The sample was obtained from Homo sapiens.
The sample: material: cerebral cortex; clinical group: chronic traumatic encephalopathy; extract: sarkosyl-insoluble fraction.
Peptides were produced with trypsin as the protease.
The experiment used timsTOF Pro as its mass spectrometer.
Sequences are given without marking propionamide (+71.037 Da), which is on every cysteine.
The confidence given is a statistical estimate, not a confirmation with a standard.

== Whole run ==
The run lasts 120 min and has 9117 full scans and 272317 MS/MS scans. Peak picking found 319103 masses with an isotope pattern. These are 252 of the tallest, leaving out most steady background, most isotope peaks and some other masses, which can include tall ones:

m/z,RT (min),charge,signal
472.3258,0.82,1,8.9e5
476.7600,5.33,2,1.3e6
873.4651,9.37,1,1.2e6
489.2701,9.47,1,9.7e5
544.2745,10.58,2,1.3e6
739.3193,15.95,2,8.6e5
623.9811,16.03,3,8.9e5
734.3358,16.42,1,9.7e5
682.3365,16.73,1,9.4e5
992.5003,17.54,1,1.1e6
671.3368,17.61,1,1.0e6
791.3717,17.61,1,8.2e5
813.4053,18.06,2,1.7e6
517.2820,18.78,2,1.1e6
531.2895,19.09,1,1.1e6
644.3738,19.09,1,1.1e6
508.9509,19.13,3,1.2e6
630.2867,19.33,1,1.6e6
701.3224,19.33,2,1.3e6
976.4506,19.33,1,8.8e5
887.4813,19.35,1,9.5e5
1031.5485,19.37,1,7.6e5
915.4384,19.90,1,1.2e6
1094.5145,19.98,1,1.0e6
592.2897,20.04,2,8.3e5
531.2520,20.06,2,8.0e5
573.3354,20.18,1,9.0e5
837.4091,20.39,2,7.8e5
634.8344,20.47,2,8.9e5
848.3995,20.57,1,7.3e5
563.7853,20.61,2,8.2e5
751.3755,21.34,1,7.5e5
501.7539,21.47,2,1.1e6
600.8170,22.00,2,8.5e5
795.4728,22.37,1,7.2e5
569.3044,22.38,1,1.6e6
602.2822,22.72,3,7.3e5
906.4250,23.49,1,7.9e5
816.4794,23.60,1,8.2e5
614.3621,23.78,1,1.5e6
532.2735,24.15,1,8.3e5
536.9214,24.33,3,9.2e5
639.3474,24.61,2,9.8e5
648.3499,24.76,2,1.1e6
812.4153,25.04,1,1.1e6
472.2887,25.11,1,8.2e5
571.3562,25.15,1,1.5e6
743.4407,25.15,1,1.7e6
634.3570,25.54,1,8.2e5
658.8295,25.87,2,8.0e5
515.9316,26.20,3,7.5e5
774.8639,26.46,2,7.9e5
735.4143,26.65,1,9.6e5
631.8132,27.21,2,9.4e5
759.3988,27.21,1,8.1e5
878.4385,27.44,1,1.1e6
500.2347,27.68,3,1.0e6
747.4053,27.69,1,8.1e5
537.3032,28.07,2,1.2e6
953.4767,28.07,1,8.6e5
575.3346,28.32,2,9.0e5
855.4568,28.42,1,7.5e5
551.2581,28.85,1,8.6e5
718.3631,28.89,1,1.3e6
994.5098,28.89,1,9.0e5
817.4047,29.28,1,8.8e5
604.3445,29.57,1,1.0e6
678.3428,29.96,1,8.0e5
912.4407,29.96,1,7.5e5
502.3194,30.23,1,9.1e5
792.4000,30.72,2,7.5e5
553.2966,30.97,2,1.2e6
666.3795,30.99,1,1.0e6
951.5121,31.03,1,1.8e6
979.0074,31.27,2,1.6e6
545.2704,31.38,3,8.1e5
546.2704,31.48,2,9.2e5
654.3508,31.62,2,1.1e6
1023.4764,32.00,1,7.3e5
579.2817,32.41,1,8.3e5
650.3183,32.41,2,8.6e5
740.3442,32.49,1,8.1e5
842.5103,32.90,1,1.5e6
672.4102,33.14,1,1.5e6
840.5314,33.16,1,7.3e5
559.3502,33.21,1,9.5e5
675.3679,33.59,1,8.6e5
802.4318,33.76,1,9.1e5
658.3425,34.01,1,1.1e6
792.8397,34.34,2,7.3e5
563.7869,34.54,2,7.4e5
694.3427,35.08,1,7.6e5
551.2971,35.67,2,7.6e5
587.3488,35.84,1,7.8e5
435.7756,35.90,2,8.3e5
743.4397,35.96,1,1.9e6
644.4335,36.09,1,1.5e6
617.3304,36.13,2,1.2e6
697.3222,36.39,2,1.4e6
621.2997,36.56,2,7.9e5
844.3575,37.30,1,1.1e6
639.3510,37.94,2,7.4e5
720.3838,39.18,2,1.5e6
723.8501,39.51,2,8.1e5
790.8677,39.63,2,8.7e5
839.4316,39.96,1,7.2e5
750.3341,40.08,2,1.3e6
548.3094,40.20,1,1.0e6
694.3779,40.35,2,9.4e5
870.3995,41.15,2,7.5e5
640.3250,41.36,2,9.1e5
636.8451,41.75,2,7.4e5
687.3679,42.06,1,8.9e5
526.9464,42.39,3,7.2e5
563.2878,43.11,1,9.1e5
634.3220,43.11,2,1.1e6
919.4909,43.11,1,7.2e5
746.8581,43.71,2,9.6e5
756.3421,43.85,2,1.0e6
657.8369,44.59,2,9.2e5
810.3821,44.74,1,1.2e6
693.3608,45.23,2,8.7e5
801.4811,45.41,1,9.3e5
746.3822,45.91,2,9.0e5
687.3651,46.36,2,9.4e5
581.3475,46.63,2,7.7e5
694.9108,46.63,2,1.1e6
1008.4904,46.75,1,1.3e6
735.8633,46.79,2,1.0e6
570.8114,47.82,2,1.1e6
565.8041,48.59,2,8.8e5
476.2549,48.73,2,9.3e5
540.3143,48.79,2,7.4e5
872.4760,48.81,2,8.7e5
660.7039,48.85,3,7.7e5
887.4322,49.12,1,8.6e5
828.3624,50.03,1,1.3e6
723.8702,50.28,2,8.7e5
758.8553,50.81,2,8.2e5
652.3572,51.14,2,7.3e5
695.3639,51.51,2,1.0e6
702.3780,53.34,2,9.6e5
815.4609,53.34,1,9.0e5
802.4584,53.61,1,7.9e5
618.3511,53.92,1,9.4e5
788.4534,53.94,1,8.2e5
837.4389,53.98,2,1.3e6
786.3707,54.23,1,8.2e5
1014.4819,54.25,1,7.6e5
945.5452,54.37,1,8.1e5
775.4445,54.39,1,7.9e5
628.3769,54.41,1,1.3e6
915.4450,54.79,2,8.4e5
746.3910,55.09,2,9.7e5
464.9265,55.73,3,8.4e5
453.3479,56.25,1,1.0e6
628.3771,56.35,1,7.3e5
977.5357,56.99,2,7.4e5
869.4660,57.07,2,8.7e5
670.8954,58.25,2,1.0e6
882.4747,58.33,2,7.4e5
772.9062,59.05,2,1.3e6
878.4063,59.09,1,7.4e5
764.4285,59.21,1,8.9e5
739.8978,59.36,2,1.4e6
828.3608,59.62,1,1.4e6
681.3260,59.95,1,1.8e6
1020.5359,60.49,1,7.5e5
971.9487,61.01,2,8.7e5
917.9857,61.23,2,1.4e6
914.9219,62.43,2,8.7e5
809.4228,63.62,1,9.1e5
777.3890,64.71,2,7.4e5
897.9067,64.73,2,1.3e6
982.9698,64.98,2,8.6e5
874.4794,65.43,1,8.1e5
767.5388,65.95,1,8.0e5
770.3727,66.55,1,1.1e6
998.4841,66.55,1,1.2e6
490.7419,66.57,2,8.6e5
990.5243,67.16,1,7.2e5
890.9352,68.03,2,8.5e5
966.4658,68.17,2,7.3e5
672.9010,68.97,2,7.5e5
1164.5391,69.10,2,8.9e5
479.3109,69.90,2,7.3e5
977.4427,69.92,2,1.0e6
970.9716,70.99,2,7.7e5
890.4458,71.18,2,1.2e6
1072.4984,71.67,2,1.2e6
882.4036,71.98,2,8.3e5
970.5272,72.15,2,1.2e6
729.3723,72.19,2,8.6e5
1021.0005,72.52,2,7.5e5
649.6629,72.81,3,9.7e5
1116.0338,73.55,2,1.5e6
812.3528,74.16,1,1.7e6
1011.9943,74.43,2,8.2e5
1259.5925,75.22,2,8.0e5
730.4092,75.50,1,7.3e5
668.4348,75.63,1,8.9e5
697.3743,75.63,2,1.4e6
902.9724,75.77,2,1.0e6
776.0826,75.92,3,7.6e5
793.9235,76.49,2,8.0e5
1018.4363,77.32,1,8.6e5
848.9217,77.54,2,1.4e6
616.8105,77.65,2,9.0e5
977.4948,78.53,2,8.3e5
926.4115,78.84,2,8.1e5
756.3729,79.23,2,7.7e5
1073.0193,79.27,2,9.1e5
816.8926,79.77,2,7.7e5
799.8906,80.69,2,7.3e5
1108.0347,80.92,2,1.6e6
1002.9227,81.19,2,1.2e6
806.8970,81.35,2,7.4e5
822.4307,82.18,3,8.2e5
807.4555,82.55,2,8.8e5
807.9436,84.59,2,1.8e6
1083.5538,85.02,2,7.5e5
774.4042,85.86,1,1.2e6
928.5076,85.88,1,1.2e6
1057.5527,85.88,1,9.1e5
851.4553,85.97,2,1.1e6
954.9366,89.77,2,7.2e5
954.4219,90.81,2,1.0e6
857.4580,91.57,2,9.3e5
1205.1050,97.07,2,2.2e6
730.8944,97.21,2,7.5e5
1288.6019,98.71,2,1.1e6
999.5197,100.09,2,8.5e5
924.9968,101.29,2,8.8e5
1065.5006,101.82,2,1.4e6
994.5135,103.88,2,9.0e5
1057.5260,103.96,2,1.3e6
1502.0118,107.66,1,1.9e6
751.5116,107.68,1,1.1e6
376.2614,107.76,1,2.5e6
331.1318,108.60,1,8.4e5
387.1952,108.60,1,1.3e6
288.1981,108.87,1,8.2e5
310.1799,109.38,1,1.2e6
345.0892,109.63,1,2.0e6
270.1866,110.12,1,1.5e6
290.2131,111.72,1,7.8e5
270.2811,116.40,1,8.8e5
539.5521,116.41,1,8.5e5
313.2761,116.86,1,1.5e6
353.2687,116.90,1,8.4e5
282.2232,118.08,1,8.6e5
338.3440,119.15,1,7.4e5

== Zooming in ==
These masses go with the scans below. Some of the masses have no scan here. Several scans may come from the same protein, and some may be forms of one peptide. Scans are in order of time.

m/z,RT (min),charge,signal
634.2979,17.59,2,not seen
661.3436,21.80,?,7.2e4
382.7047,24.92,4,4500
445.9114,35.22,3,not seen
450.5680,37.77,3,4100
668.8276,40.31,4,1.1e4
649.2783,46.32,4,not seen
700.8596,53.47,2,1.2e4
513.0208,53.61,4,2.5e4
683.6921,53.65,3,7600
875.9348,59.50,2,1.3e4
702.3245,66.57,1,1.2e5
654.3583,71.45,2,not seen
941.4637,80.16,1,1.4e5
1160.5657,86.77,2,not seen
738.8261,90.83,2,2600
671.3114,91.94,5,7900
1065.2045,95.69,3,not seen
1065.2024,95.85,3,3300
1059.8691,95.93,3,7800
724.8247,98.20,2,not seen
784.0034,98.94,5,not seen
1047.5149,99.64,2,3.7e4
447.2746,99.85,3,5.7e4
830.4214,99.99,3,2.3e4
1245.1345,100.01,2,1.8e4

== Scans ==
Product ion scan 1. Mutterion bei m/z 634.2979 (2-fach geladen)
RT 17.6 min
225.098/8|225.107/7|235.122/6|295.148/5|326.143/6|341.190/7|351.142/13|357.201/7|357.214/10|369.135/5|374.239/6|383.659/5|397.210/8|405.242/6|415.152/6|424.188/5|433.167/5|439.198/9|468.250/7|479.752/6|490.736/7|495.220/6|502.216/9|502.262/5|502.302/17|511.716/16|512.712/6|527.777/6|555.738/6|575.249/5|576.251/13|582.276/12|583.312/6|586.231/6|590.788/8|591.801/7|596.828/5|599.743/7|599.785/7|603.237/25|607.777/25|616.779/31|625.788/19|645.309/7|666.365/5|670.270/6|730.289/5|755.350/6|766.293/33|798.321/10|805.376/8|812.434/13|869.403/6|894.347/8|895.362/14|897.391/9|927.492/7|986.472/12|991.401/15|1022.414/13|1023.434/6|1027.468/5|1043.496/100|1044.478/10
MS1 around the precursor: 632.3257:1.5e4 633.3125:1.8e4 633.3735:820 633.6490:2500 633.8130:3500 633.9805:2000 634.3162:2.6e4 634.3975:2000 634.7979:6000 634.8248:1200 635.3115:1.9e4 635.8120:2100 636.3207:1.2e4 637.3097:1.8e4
Peptide: SHGCFYQQVK
Est. probability: 0.99
Peaks accounted for:
225.098,b2
357.214,y3-NH3
369.135,int HGC
374.239,y3
383.659,b6^2+
439.198,int FYQ
502.302,y4
511.716,b8^2+
582.276,y9-NH3^2+
590.788,y9^2+
603.237,b5
625.788,precursor-NH3^2+
766.293,b6
812.434,y6
894.347,b7
986.472,y7
1022.414,b8
1043.496,y8

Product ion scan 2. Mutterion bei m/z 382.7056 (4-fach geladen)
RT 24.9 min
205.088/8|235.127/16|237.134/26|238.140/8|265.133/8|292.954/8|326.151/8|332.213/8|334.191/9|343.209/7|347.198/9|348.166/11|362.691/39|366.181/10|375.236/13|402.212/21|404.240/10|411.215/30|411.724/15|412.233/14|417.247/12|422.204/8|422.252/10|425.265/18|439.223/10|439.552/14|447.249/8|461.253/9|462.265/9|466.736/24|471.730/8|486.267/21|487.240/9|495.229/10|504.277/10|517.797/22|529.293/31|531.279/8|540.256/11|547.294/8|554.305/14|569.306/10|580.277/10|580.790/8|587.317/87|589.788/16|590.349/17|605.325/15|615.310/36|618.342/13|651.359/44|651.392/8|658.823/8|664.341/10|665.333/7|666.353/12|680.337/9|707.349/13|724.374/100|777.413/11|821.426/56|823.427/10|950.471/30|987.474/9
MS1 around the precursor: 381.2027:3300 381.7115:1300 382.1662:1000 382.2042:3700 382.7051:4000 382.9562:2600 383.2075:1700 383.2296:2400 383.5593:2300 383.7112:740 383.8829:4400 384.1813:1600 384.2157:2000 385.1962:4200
Peptide: not identified

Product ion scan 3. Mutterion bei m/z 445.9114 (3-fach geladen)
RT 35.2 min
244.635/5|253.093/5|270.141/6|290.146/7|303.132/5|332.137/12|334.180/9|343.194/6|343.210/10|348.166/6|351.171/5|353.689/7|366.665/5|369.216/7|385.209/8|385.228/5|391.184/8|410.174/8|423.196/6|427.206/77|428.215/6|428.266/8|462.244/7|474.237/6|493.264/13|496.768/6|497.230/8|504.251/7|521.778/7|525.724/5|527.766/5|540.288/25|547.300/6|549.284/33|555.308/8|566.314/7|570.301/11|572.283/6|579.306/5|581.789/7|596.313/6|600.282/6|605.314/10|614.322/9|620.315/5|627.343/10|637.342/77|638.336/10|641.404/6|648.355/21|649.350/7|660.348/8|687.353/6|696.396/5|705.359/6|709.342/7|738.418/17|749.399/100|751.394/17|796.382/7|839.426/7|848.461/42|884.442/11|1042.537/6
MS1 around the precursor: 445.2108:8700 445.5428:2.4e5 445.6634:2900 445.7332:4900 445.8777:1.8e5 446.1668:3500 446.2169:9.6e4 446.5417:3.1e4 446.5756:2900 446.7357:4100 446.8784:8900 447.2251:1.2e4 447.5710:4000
Peptide: PVPGHVTVSICR
Est. probability: 0.99
Peaks accounted for:
244.635,b5^2+
332.137,y2-NH3
385.228,b8-H2O^2+
462.244,y3
474.237,int VSIC
493.264,y8^2+
521.778,y9^2+
549.284,y4
570.301,y10^2+
648.355,y5
749.399,y6
848.461,y7
1042.537,y9

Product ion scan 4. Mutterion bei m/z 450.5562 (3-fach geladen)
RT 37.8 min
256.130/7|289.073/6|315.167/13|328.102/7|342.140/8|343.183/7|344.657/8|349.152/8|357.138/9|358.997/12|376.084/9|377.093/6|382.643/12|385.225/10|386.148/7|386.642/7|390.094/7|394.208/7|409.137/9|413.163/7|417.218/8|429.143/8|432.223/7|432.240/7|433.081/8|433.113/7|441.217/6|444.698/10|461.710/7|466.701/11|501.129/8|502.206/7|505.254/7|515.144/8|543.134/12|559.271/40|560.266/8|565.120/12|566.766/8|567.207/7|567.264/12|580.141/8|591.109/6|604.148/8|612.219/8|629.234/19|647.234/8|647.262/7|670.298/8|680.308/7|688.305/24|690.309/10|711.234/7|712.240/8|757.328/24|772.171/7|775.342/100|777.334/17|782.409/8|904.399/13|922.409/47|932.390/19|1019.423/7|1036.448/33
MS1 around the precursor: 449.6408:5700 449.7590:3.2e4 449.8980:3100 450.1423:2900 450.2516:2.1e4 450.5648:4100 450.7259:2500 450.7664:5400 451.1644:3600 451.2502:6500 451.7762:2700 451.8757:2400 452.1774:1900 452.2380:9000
Peptide: LSLNFSECHTK
Est. probability: 0.99
Peaks accounted for:
315.167,int SLN
344.657,y5^2+
349.152,int NFS
385.225,y3
413.163,int CHT
461.710,y7^2+
559.271,y4
566.766,y9-NH3^2+
670.298,y5-H2O
688.305,y5
757.328,y6-H2O
775.342,y6
904.399,y7-H2O
922.409,y7
1019.423,y8-NH3
1036.448,y8

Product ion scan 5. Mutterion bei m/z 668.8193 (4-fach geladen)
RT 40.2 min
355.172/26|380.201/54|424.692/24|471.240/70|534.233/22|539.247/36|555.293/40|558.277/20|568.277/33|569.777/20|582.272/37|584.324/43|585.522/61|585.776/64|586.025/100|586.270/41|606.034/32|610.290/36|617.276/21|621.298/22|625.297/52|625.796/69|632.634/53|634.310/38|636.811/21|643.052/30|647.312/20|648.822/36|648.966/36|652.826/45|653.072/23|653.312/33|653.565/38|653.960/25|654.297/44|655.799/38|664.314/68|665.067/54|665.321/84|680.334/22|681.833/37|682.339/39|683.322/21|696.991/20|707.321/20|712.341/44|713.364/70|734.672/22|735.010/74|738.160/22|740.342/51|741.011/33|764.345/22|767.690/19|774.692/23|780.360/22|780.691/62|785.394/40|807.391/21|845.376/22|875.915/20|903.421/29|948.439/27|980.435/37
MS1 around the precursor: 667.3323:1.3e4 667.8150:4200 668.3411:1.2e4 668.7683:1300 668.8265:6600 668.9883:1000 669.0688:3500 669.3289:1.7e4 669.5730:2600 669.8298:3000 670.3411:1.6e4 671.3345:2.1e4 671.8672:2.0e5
Peptide: SFVHLEPM[Oxidation]SHELPCGHTQTVQAH
Est. probability: 0.80
Close rivals: SFVHLEP[Oxidation]MSHELPCGHTQTVQAH 0.10; something unlisted 0.10
The fragments leave the site open.
Peaks accounted for, assuming the first:
355.172,y3
471.240,b4
555.293,y5
582.272,b10-H2O^2+
584.324,b5
585.522,y20^4+
585.776,y20^4+ isotope
586.025,y20^4+ 2nd isotope
586.270,y20^4+ 3rd isotope
610.290,y21^4+
625.297,y11^2+
625.796,y11^2+ isotope
653.960,y17^3+
654.297,y17^3+ isotope
655.799,b11^2+
664.314,precursor-H2O^4+
681.833,y12^2+
682.339,y12^2+ isotope
696.991,y18^3+
712.341,b12^2+
713.364,b6
734.672,y19^3+
740.342,b19^3+
780.360,y20^3+
980.435,y17^2+

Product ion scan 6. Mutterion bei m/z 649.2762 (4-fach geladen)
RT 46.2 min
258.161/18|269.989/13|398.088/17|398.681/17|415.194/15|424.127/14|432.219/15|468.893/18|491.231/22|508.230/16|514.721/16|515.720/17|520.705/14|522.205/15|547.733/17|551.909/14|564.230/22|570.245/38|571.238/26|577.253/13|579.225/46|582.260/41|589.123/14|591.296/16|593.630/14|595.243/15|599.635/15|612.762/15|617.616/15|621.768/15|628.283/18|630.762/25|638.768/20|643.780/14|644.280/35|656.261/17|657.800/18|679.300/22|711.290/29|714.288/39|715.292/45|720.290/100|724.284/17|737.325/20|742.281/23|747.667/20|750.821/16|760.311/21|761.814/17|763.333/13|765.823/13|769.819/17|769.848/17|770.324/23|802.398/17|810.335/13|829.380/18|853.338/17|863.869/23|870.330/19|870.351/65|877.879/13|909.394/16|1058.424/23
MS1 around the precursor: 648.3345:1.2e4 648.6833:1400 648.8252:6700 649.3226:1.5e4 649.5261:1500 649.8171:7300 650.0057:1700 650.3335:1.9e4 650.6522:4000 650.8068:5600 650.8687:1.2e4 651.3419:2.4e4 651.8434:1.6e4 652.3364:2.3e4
Peptide: SPCYGYQWVSEEHEEAHHTAY
Est. probability: 0.90
Peaks accounted for:
491.231,y4
522.205,b4
547.733,y9^2+
579.225,b5
628.283,y5
711.290,y12-H2O^2+
714.288,a6
720.290,y12^2+
724.284,b6-H2O
742.281,b6
769.819,y13^2+
770.324,y13^2+ isotope
810.335,b13-H2O^2+
870.351,b7

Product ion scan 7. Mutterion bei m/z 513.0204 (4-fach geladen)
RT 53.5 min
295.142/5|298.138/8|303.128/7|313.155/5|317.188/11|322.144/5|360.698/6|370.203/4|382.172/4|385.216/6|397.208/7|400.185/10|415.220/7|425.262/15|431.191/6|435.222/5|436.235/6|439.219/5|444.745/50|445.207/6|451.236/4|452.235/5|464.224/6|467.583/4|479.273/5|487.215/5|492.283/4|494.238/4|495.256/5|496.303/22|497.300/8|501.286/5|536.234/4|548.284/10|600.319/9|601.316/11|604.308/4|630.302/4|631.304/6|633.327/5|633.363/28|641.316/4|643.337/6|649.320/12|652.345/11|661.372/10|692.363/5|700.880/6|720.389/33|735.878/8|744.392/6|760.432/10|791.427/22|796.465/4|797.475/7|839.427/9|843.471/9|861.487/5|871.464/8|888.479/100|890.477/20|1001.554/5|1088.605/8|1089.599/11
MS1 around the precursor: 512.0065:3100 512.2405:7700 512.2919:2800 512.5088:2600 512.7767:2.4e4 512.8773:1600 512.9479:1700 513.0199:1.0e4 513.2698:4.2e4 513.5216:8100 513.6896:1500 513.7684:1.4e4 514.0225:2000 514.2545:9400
Peptide: VDLSFSPSQSLPASHAHLR
Est. probability: 0.99
Peaks accounted for:
303.128,int SQS
317.188,y5^2+
360.698,y6^2+
397.208,b4-H2O
400.185,int SPSQ
415.220,b4
425.262,y3
435.222,int LSFS
436.235,y8-NH3^2+
444.745,y8^2+
464.224,int PASHA
467.583,y13^3+
479.273,y4-NH3
492.283,y9-H2O^2+
496.303,y4
501.286,y9^2+
600.319,y11-NH3^2+
631.304,b6-H2O
633.363,y5
643.337,y12-H2O^2+
649.320,b6
652.345,y12^2+
692.363,y13-NH3^2+
700.880,y13^2+
720.389,y6
735.878,y14-NH3^2+
744.392,y14^2+
791.427,y7
871.464,y8-NH3
888.479,y8
1001.554,y9
1088.605,y10
1089.599,y10 isotope

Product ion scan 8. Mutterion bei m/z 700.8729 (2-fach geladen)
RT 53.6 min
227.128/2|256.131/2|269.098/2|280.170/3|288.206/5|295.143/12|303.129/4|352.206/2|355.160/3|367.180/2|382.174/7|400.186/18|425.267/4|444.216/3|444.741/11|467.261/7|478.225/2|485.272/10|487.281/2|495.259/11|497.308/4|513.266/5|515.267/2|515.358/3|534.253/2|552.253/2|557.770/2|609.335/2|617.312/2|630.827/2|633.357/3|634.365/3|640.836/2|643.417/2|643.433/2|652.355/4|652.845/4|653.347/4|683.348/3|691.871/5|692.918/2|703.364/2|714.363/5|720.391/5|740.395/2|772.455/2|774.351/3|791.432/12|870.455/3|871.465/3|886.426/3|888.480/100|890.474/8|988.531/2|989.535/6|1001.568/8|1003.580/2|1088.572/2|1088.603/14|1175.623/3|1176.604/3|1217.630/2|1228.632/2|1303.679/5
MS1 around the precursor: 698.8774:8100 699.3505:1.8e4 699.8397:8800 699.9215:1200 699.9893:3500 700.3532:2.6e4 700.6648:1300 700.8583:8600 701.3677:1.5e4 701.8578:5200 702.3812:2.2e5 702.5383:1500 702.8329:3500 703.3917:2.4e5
Relative to scan 7, the neutral mass is about 648.32 Da lighter. Shared peaks include scan 7's y5, y6, y7, y8, y8^2+, y9, y10 and y12^2+.
Peptide: PSQSLPASHAHLR
Est. probability: 0.99
Peaks accounted for:
256.131,int PAS
288.206,y2
295.143,b3-H2O
303.129,int SQS
382.174,b4-H2O
400.186,b4
425.267,y3
444.216,b9-H2O^2+
444.741,y8^2+
485.272,a5
495.259,b5-H2O
513.266,b5
633.357,y5
652.355,y12^2+
691.871,precursor-H2O^2+
703.364,y6-NH3
720.391,y6
791.432,y7
870.455,y8-H2O
871.465,y8-NH3
888.480,y8
1001.568,y9
1088.603,y10
1303.679,y12

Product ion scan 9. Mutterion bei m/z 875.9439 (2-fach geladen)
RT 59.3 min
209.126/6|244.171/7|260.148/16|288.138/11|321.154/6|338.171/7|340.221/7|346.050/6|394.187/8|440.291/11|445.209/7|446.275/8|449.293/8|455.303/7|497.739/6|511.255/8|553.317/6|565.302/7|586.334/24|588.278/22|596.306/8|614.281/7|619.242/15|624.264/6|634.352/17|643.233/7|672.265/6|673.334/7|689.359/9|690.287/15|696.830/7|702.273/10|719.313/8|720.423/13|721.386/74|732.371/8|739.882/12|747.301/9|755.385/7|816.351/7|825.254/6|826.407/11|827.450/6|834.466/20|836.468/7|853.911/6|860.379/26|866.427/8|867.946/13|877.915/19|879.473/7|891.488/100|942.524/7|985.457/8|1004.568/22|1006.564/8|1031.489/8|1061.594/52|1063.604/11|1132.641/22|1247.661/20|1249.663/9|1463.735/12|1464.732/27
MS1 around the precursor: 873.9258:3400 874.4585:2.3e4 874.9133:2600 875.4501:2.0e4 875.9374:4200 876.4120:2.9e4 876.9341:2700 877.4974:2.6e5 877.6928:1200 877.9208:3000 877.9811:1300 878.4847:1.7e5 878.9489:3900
Peptide: CLSEDAGLGISSTASLR
Est. probability: 0.99
Peaks accounted for:
260.148,a2
288.138,b2
446.275,y4
619.242,b5
634.352,y6
672.265,b6-H2O
690.287,b6
721.386,y7
732.371,y15^2+
747.301,b7
834.466,y8
860.379,b8
891.488,y9
1004.568,y10
1061.594,y11
1132.641,y12
1247.661,y13
1463.735,y15

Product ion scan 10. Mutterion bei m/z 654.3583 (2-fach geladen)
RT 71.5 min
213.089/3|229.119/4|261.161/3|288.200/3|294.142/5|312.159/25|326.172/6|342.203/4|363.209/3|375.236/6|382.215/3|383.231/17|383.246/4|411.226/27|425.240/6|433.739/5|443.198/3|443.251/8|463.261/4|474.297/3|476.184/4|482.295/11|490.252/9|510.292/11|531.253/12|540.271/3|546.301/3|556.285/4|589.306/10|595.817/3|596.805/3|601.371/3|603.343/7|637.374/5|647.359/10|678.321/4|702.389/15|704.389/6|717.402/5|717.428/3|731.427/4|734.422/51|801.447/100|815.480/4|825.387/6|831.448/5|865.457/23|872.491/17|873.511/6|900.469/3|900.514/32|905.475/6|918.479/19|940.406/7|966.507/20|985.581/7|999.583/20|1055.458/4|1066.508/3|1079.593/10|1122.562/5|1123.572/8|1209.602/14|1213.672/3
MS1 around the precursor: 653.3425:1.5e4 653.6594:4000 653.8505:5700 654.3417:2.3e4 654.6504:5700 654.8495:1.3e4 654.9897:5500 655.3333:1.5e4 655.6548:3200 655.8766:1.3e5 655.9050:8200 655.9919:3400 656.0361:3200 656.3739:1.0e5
Peptide: VELTMPYSVIR
Est. probability: 0.99
Peaks accounted for:
229.119,b2
288.200,y2
342.203,b3
425.240,b4-H2O
443.251,b4
474.297,y4
556.285,b5-H2O
595.817,y10-H2O^2+
637.374,y5
717.402,y6-NH3
734.422,y6
865.457,y7
966.507,y8
1079.593,y9

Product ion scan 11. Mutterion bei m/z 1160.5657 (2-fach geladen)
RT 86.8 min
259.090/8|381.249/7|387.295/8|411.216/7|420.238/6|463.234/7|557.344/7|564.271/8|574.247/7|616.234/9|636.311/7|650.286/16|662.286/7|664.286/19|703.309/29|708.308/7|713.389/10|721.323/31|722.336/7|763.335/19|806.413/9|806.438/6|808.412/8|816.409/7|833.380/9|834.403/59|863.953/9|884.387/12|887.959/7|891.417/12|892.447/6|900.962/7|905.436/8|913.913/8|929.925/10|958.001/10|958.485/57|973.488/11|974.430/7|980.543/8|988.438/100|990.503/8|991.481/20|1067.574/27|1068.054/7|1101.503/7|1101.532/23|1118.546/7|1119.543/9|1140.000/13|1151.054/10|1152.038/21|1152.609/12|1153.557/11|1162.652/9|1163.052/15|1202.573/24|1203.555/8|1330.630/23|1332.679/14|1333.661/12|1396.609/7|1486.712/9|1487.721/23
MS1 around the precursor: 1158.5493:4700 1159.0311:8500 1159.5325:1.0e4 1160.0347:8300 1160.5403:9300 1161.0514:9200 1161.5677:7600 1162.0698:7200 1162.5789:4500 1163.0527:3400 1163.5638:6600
Peptide: EEFPFALGVQTLPQTCDEPK
Est. probability: 0.99
Peaks accounted for:
259.090,b2
463.234,int FPFA
650.286,b5
662.286,y5
703.309,b6-H2O
721.323,b6
763.335,y6
806.413,a7
834.403,b7
891.417,b8
900.962,y16-NH3^2+
958.001,y17^2+
988.438,y8
990.503,b9
1101.532,y9
1118.546,b10
1119.543,b10 isotope
1152.038,precursor-NH3^2+
1202.573,y10
1330.630,y11
1332.679,b12
1486.712,y13

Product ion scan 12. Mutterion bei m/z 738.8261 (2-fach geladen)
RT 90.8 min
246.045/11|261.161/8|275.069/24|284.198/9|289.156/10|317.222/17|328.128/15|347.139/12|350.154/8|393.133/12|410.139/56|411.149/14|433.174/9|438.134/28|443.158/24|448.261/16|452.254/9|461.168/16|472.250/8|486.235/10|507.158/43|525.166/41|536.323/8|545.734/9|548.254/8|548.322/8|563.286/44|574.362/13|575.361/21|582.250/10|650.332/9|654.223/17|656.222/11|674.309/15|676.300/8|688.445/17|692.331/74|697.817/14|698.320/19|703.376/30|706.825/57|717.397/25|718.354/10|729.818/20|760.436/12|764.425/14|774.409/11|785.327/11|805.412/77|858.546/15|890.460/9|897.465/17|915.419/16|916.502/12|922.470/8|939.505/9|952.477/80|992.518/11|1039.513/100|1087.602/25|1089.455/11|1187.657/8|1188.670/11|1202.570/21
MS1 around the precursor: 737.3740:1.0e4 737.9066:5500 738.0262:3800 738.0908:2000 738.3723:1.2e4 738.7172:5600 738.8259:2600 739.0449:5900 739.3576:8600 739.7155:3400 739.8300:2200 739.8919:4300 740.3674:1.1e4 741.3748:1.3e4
Peptide: [Formyl]-DMYSFLEDMGLK
Est. probability: 0.90
Peaks accounted for:
261.161,int FL
275.069,b2
317.222,y3
410.139,a3
438.134,b3
448.261,y4
507.158,b4-H2O
525.166,b4
563.286,y5
654.223,b5-H2O
674.309,y6-H2O
692.331,y6
729.818,precursor-H2O^2+
785.327,b6
805.412,y7
952.477,y8
1039.513,y9
1202.570,y10

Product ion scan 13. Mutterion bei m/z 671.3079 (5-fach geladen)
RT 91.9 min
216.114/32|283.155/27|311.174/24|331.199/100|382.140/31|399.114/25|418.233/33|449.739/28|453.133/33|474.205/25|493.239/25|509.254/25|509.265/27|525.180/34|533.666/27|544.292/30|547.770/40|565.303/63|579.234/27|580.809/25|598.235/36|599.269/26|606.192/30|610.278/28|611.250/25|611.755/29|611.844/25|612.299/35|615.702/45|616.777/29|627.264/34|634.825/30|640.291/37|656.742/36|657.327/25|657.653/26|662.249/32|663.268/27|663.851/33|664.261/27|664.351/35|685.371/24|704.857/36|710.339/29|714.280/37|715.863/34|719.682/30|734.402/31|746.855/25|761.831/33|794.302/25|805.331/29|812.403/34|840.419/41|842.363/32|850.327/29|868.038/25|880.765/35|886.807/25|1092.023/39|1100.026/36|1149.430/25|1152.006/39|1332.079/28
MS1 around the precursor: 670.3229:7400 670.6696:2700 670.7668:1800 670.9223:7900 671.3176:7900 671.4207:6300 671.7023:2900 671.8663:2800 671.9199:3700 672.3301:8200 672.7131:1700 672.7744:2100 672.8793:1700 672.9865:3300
Peptide: SPCYGYQWVSEEHEEAHHTAYLVFSPSK
Est. probability: 0.60
Close rivals: something unlisted 0.40
Peaks accounted for:
283.155,y5^2+
331.199,y3
418.233,y4
565.303,y5
579.234,b5

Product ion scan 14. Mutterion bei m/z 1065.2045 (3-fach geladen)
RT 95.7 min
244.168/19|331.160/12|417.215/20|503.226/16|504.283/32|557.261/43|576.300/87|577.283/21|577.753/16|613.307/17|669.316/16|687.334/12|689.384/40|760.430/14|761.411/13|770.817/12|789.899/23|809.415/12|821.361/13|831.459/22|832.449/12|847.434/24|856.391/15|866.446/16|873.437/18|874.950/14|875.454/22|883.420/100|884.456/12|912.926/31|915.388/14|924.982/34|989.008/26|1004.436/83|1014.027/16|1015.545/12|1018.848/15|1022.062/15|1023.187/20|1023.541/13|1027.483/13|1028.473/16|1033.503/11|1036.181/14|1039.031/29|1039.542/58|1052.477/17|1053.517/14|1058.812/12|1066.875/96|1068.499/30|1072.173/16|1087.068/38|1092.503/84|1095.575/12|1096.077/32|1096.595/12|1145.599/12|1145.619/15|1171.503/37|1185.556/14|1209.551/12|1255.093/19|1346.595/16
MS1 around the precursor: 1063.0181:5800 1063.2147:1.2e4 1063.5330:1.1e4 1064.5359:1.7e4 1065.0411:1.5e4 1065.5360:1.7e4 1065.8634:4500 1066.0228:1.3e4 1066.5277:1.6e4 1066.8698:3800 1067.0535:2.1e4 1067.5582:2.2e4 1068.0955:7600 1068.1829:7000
Peptide: none found

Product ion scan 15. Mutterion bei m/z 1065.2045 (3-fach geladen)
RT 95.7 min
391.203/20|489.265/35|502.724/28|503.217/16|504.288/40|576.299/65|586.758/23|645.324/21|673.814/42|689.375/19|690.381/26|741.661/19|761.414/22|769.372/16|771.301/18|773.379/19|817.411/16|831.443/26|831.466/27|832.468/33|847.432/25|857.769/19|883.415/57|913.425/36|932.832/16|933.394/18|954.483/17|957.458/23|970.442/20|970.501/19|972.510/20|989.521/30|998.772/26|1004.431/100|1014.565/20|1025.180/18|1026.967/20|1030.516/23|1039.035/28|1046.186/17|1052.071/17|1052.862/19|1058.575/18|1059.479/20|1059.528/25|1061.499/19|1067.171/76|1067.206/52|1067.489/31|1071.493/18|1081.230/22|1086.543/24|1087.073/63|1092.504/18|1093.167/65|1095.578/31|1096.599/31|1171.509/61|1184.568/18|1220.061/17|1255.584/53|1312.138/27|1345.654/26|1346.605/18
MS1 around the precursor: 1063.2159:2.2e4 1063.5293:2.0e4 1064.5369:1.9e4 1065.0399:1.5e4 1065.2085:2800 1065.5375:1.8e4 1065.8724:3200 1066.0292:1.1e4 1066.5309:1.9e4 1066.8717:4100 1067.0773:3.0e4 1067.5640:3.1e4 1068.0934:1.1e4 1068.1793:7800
Peptide: no confident match

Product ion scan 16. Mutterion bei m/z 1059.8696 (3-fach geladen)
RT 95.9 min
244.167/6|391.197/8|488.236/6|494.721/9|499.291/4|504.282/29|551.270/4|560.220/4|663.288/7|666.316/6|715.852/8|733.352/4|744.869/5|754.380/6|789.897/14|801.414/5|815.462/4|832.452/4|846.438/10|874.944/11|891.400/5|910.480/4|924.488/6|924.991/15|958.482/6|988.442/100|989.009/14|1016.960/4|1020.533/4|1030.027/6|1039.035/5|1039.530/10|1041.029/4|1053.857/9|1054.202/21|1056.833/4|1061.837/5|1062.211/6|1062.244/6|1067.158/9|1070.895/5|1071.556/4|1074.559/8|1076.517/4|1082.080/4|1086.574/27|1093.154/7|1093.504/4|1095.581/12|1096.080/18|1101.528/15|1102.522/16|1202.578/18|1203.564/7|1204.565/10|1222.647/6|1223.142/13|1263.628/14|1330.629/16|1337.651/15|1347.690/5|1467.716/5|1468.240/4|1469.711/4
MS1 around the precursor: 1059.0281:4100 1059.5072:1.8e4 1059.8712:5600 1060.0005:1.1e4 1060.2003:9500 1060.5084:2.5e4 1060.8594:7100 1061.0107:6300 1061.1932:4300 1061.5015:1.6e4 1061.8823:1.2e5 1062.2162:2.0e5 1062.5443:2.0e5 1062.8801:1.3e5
Compared with scan 11, this peptide measures about 857.47 Da heavier. Shared peaks include scan 11's y8, y9, y10 and y11.
Peptide: YNILPEKEEFPFALGVQTLPQTCDEPK
Est. probability: 0.99
Peaks accounted for:
244.167,y2
391.197,b3
488.236,y4
494.721,y8^2+
504.282,b4
551.270,y9^2+
754.380,b12^2+
789.897,b13^2+
846.438,b14^2+
874.944,b15^2+
891.400,y7
924.488,b16^2+
988.442,y8
1030.027,b18-H2O^2+
1039.035,b18^2+
1039.530,b18^2+ isotope
1053.857,precursor-H2O^3+
1054.202,precursor-NH3^3+
1086.574,b19-H2O^2+
1095.581,b19^2+
1096.080,b19^2+ isotope
1101.528,y9
1102.522,y9 isotope
1202.578,y10
1263.628,b10
1330.629,y11
1337.651,y23^2+
1467.716,b25^2+
1469.711,y13-NH3

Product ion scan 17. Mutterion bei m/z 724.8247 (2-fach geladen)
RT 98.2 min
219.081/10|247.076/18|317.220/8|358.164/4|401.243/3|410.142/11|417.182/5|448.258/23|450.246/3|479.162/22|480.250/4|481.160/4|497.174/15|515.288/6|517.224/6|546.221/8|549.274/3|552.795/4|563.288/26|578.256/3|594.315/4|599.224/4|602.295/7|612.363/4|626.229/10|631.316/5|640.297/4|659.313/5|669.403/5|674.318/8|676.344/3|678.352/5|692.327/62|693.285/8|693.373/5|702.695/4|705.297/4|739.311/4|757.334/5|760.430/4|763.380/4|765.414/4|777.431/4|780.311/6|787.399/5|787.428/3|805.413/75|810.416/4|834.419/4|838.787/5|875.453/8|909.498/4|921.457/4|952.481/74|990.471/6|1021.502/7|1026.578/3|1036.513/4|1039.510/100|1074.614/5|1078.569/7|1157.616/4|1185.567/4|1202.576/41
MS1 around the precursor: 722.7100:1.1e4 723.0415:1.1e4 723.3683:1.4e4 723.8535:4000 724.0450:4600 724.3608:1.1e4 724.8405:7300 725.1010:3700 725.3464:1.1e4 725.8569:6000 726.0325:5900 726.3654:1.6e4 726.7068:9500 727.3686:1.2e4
Relative to scan 12, the neutral mass is about 28.00 Da lighter. Recurring here: that scan's y3, y4, y5, y6, y7, y8, y9 and y10. Moved by the same mass: scan 12's b3 to 410.142, b4 to 497.174, b6 to 757.334.
Peptide: DMYSFLEDMGLK
Est. probability: 0.99
Peaks accounted for:
219.081,a2
247.076,b2
317.220,y3
358.164,int LED
410.142,b3
417.182,int DMGL
448.258,y4
479.162,b4-H2O
497.174,b4
563.288,y5
626.229,b5-H2O
674.318,y6-H2O
692.327,y6
739.311,b6-H2O
757.334,b6
787.399,y7-H2O
805.413,y7
952.481,y8
1021.502,y9-H2O
1039.510,y9
1185.567,y10-NH3
1202.576,y10

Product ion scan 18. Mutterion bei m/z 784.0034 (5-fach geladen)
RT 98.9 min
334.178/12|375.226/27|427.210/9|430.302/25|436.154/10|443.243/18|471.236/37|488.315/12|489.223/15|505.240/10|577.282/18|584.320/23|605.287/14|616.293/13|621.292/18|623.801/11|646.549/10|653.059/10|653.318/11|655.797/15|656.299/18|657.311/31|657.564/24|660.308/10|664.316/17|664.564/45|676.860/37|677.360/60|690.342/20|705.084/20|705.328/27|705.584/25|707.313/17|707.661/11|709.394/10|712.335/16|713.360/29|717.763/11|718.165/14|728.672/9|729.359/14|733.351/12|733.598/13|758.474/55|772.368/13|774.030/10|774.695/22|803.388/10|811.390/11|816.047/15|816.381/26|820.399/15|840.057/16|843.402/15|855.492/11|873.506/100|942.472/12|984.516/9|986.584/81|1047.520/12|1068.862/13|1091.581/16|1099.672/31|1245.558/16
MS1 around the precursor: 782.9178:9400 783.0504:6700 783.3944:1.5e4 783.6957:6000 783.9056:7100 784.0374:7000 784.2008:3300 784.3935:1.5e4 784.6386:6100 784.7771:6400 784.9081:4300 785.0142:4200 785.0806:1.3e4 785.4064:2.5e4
Peptide: SFVHLEPM[Oxidation]SHELPCGHTQTVQAHYILN[Deamidated]GGTLLGLK
Est. probability: 0.80
Close rivals: SFVHLEP[Oxidation]MSHELPCGHTQTVQAHYILN[Deamidated]GGTLLGLK 0.10; something unlisted 0.10
The fragments leave the site open.
Peaks accounted for, assuming the first:
334.178,b3
430.302,y4
443.243,a4
471.236,b4
584.320,b5
655.797,b11^2+
656.299,b11^2+ isotope
712.335,b12^2+
713.360,b6
758.474,y8
816.047,b21^3+
816.381,b21^3+ isotope
855.492,y9-H2O
873.506,y9
986.584,y10
1099.672,y11

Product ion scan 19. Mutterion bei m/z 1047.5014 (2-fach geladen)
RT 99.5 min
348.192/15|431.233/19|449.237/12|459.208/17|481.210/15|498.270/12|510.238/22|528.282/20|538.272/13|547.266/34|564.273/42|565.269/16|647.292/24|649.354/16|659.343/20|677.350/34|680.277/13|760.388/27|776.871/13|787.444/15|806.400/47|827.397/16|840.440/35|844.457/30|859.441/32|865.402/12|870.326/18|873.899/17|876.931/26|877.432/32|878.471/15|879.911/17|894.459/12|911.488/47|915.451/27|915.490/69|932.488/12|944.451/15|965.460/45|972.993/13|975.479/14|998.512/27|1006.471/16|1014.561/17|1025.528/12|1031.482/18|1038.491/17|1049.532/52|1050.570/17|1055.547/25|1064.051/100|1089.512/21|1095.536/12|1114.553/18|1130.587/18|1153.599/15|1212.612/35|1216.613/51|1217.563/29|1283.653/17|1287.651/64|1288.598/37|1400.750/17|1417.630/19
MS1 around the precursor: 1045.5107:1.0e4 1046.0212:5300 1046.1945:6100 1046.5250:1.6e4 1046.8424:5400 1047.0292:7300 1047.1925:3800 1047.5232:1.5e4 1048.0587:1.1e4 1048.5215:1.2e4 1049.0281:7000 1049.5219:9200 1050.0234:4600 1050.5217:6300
Peptide: SLFTDLEAENDVLHCVAF
Est. probability: 0.99
Peaks accounted for:
348.192,b3
431.233,b4-H2O
449.237,b4
459.208,int TDLE
510.238,y4
564.273,b5
647.292,y5
649.354,a6
659.343,b6-H2O
677.350,b6
760.388,y6
806.400,b7
859.441,y7
865.402,y15-NH3^2+
873.899,y15^2+
877.432,b8
879.911,b15^2+
1006.471,b9
1038.491,precursor-H2O^2+
1217.563,y10
1288.598,y11
1417.630,y12

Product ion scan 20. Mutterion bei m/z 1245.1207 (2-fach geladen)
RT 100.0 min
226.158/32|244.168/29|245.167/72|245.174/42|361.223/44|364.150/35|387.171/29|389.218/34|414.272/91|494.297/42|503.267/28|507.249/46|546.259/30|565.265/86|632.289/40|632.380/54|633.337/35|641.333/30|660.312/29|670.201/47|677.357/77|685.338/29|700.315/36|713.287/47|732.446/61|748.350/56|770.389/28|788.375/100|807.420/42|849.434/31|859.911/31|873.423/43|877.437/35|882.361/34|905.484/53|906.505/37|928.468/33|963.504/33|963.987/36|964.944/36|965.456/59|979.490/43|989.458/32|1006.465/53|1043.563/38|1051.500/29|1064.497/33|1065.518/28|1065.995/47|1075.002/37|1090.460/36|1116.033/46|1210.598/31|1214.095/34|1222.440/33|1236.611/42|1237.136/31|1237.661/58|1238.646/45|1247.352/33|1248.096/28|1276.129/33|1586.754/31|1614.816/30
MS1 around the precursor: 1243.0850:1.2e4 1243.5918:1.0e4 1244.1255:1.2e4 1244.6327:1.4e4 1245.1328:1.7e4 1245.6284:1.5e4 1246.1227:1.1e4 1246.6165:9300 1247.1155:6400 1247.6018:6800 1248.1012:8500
Relative to scan 19, the neutral mass is about 395.24 Da heavier. Shared peaks include scan 19's b6, b8 and b9. Shifted by that mass: scan 19's y4 to 905.484 (y8 here).
Peptide: SLFTDLEAENDVLHCVAFAVPK
Est. probability: 0.90
Peaks accounted for:
226.158,y2-H2O
244.168,y2
364.150,int FTD
389.218,int VAFA
414.272,y4
546.259,b5-H2O
632.380,y6
677.357,b6
788.375,b7-H2O
877.437,b8
905.484,y8
963.504,y17^2+
964.944,b17^2+
1006.465,b9
1065.518,b19-NH3^2+
1236.611,precursor-NH3^2+
1237.661,y11-NH3

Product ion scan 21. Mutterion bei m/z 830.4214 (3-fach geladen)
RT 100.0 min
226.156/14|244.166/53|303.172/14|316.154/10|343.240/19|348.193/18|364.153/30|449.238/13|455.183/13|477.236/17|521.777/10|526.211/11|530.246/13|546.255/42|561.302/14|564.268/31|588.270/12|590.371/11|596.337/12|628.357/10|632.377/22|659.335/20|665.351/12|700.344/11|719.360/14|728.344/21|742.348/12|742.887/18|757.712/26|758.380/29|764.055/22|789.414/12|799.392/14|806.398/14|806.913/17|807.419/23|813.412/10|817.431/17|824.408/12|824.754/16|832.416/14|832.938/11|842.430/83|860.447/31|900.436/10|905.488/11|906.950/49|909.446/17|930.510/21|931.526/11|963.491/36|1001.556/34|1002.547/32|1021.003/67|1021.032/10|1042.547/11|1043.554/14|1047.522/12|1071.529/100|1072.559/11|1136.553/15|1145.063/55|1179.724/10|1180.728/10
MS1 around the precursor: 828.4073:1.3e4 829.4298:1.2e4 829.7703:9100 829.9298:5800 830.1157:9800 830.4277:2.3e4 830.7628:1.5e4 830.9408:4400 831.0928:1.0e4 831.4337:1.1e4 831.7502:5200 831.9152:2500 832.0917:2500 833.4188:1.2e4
The same neutral mass as scan 20, at another charge and at about the same time. Recurring here: that scan's y2, y6, y8 and y17^2+.
Peptide: SLFTDLEAENDVLHCVAFAVPK
Est. probability: 0.99
Peaks accounted for:
226.156,y2-H2O
244.166,y2
348.193,b3
364.153,int FTD
449.238,b4
477.236,int LFTD
521.777,y9^2+
546.255,b5-H2O
564.268,b5
632.377,y6
659.335,b6-H2O
806.398,b7
806.913,y14^2+
807.419,y14^2+ isotope
824.408,precursor-H2O^3+
842.430,y15^2+
905.488,y8
906.950,y16^2+
963.491,y17^2+
1021.003,y18^2+
1042.547,y9
1043.554,y9 isotope
1071.529,y19^2+
1136.553,y20-NH3^2+
1145.063,y20^2+

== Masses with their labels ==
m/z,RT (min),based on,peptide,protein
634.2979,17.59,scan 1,SHGCFYQQVK,A2M
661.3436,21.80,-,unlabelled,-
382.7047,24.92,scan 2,unlabelled,-
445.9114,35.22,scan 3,PVPGHVTVSICR,A2M
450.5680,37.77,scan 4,LSLNFSECHTK,G3BP2
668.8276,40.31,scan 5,SFVHLEPM[Oxidation]SHELPCGHTQTVQAH (site uncertain),A2M
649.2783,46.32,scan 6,SPCYGYQWVSEEHEEAHHTAY,A2M
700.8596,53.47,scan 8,PSQSLPASHAHLR,A2M
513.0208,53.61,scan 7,VDLSFSPSQSLPASHAHLR,A2M
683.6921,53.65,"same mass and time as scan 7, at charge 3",VDLSFSPSQSLPASHAHLR,A2M
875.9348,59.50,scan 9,CLSEDAGLGISSTASLR,A2M (or a close relative)
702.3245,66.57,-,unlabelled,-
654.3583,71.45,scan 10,VELTMPYSVIR,A2M (or a close relative)
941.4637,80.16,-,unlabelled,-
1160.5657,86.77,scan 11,EEFPFALGVQTLPQTCDEPK,A2M
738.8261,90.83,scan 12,[Formyl]-DMYSFLEDMGLK,A2M
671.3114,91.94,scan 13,SPCYGYQWVSEEHEEAHHTAYLVFSPSK (uncertain),"A2M, if the peptide is right"
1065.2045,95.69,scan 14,unlabelled,-
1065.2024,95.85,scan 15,unlabelled,-
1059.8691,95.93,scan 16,YNILPEKEEFPFALGVQTLPQTCDEPK,A2M
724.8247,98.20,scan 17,DMYSFLEDMGLK,A2M
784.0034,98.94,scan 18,SFVHLEPM[Oxidation]SHELPCGHTQTVQAHYILN[Deamidated]GGTLLGLK (site uncertain),A2M
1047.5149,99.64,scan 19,SLFTDLEAENDVLHCVAF,A2M
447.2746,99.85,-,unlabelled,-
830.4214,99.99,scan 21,SLFTDLEAENDVLHCVAFAVPK,A2M
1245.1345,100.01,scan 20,SLFTDLEAENDVLHCVAFAVPK,A2M

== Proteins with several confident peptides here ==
- Scans 1, 3, 5, 6, 7, 8, 9, 10, 11, 12, 16, 17, 18, 19, 20 and 21: 14 peptides of Alpha-2-macroglobulin (A2M, P01023). These scans cover residues 72-93, 259-270, 296-305, 429-449, 457-491, 568-586, 665-676, 771-787, 794-804 and 1330-1356 of its 1474 residues. 2 of the peptides could also come from a close relative. Scan 13 may belong here too.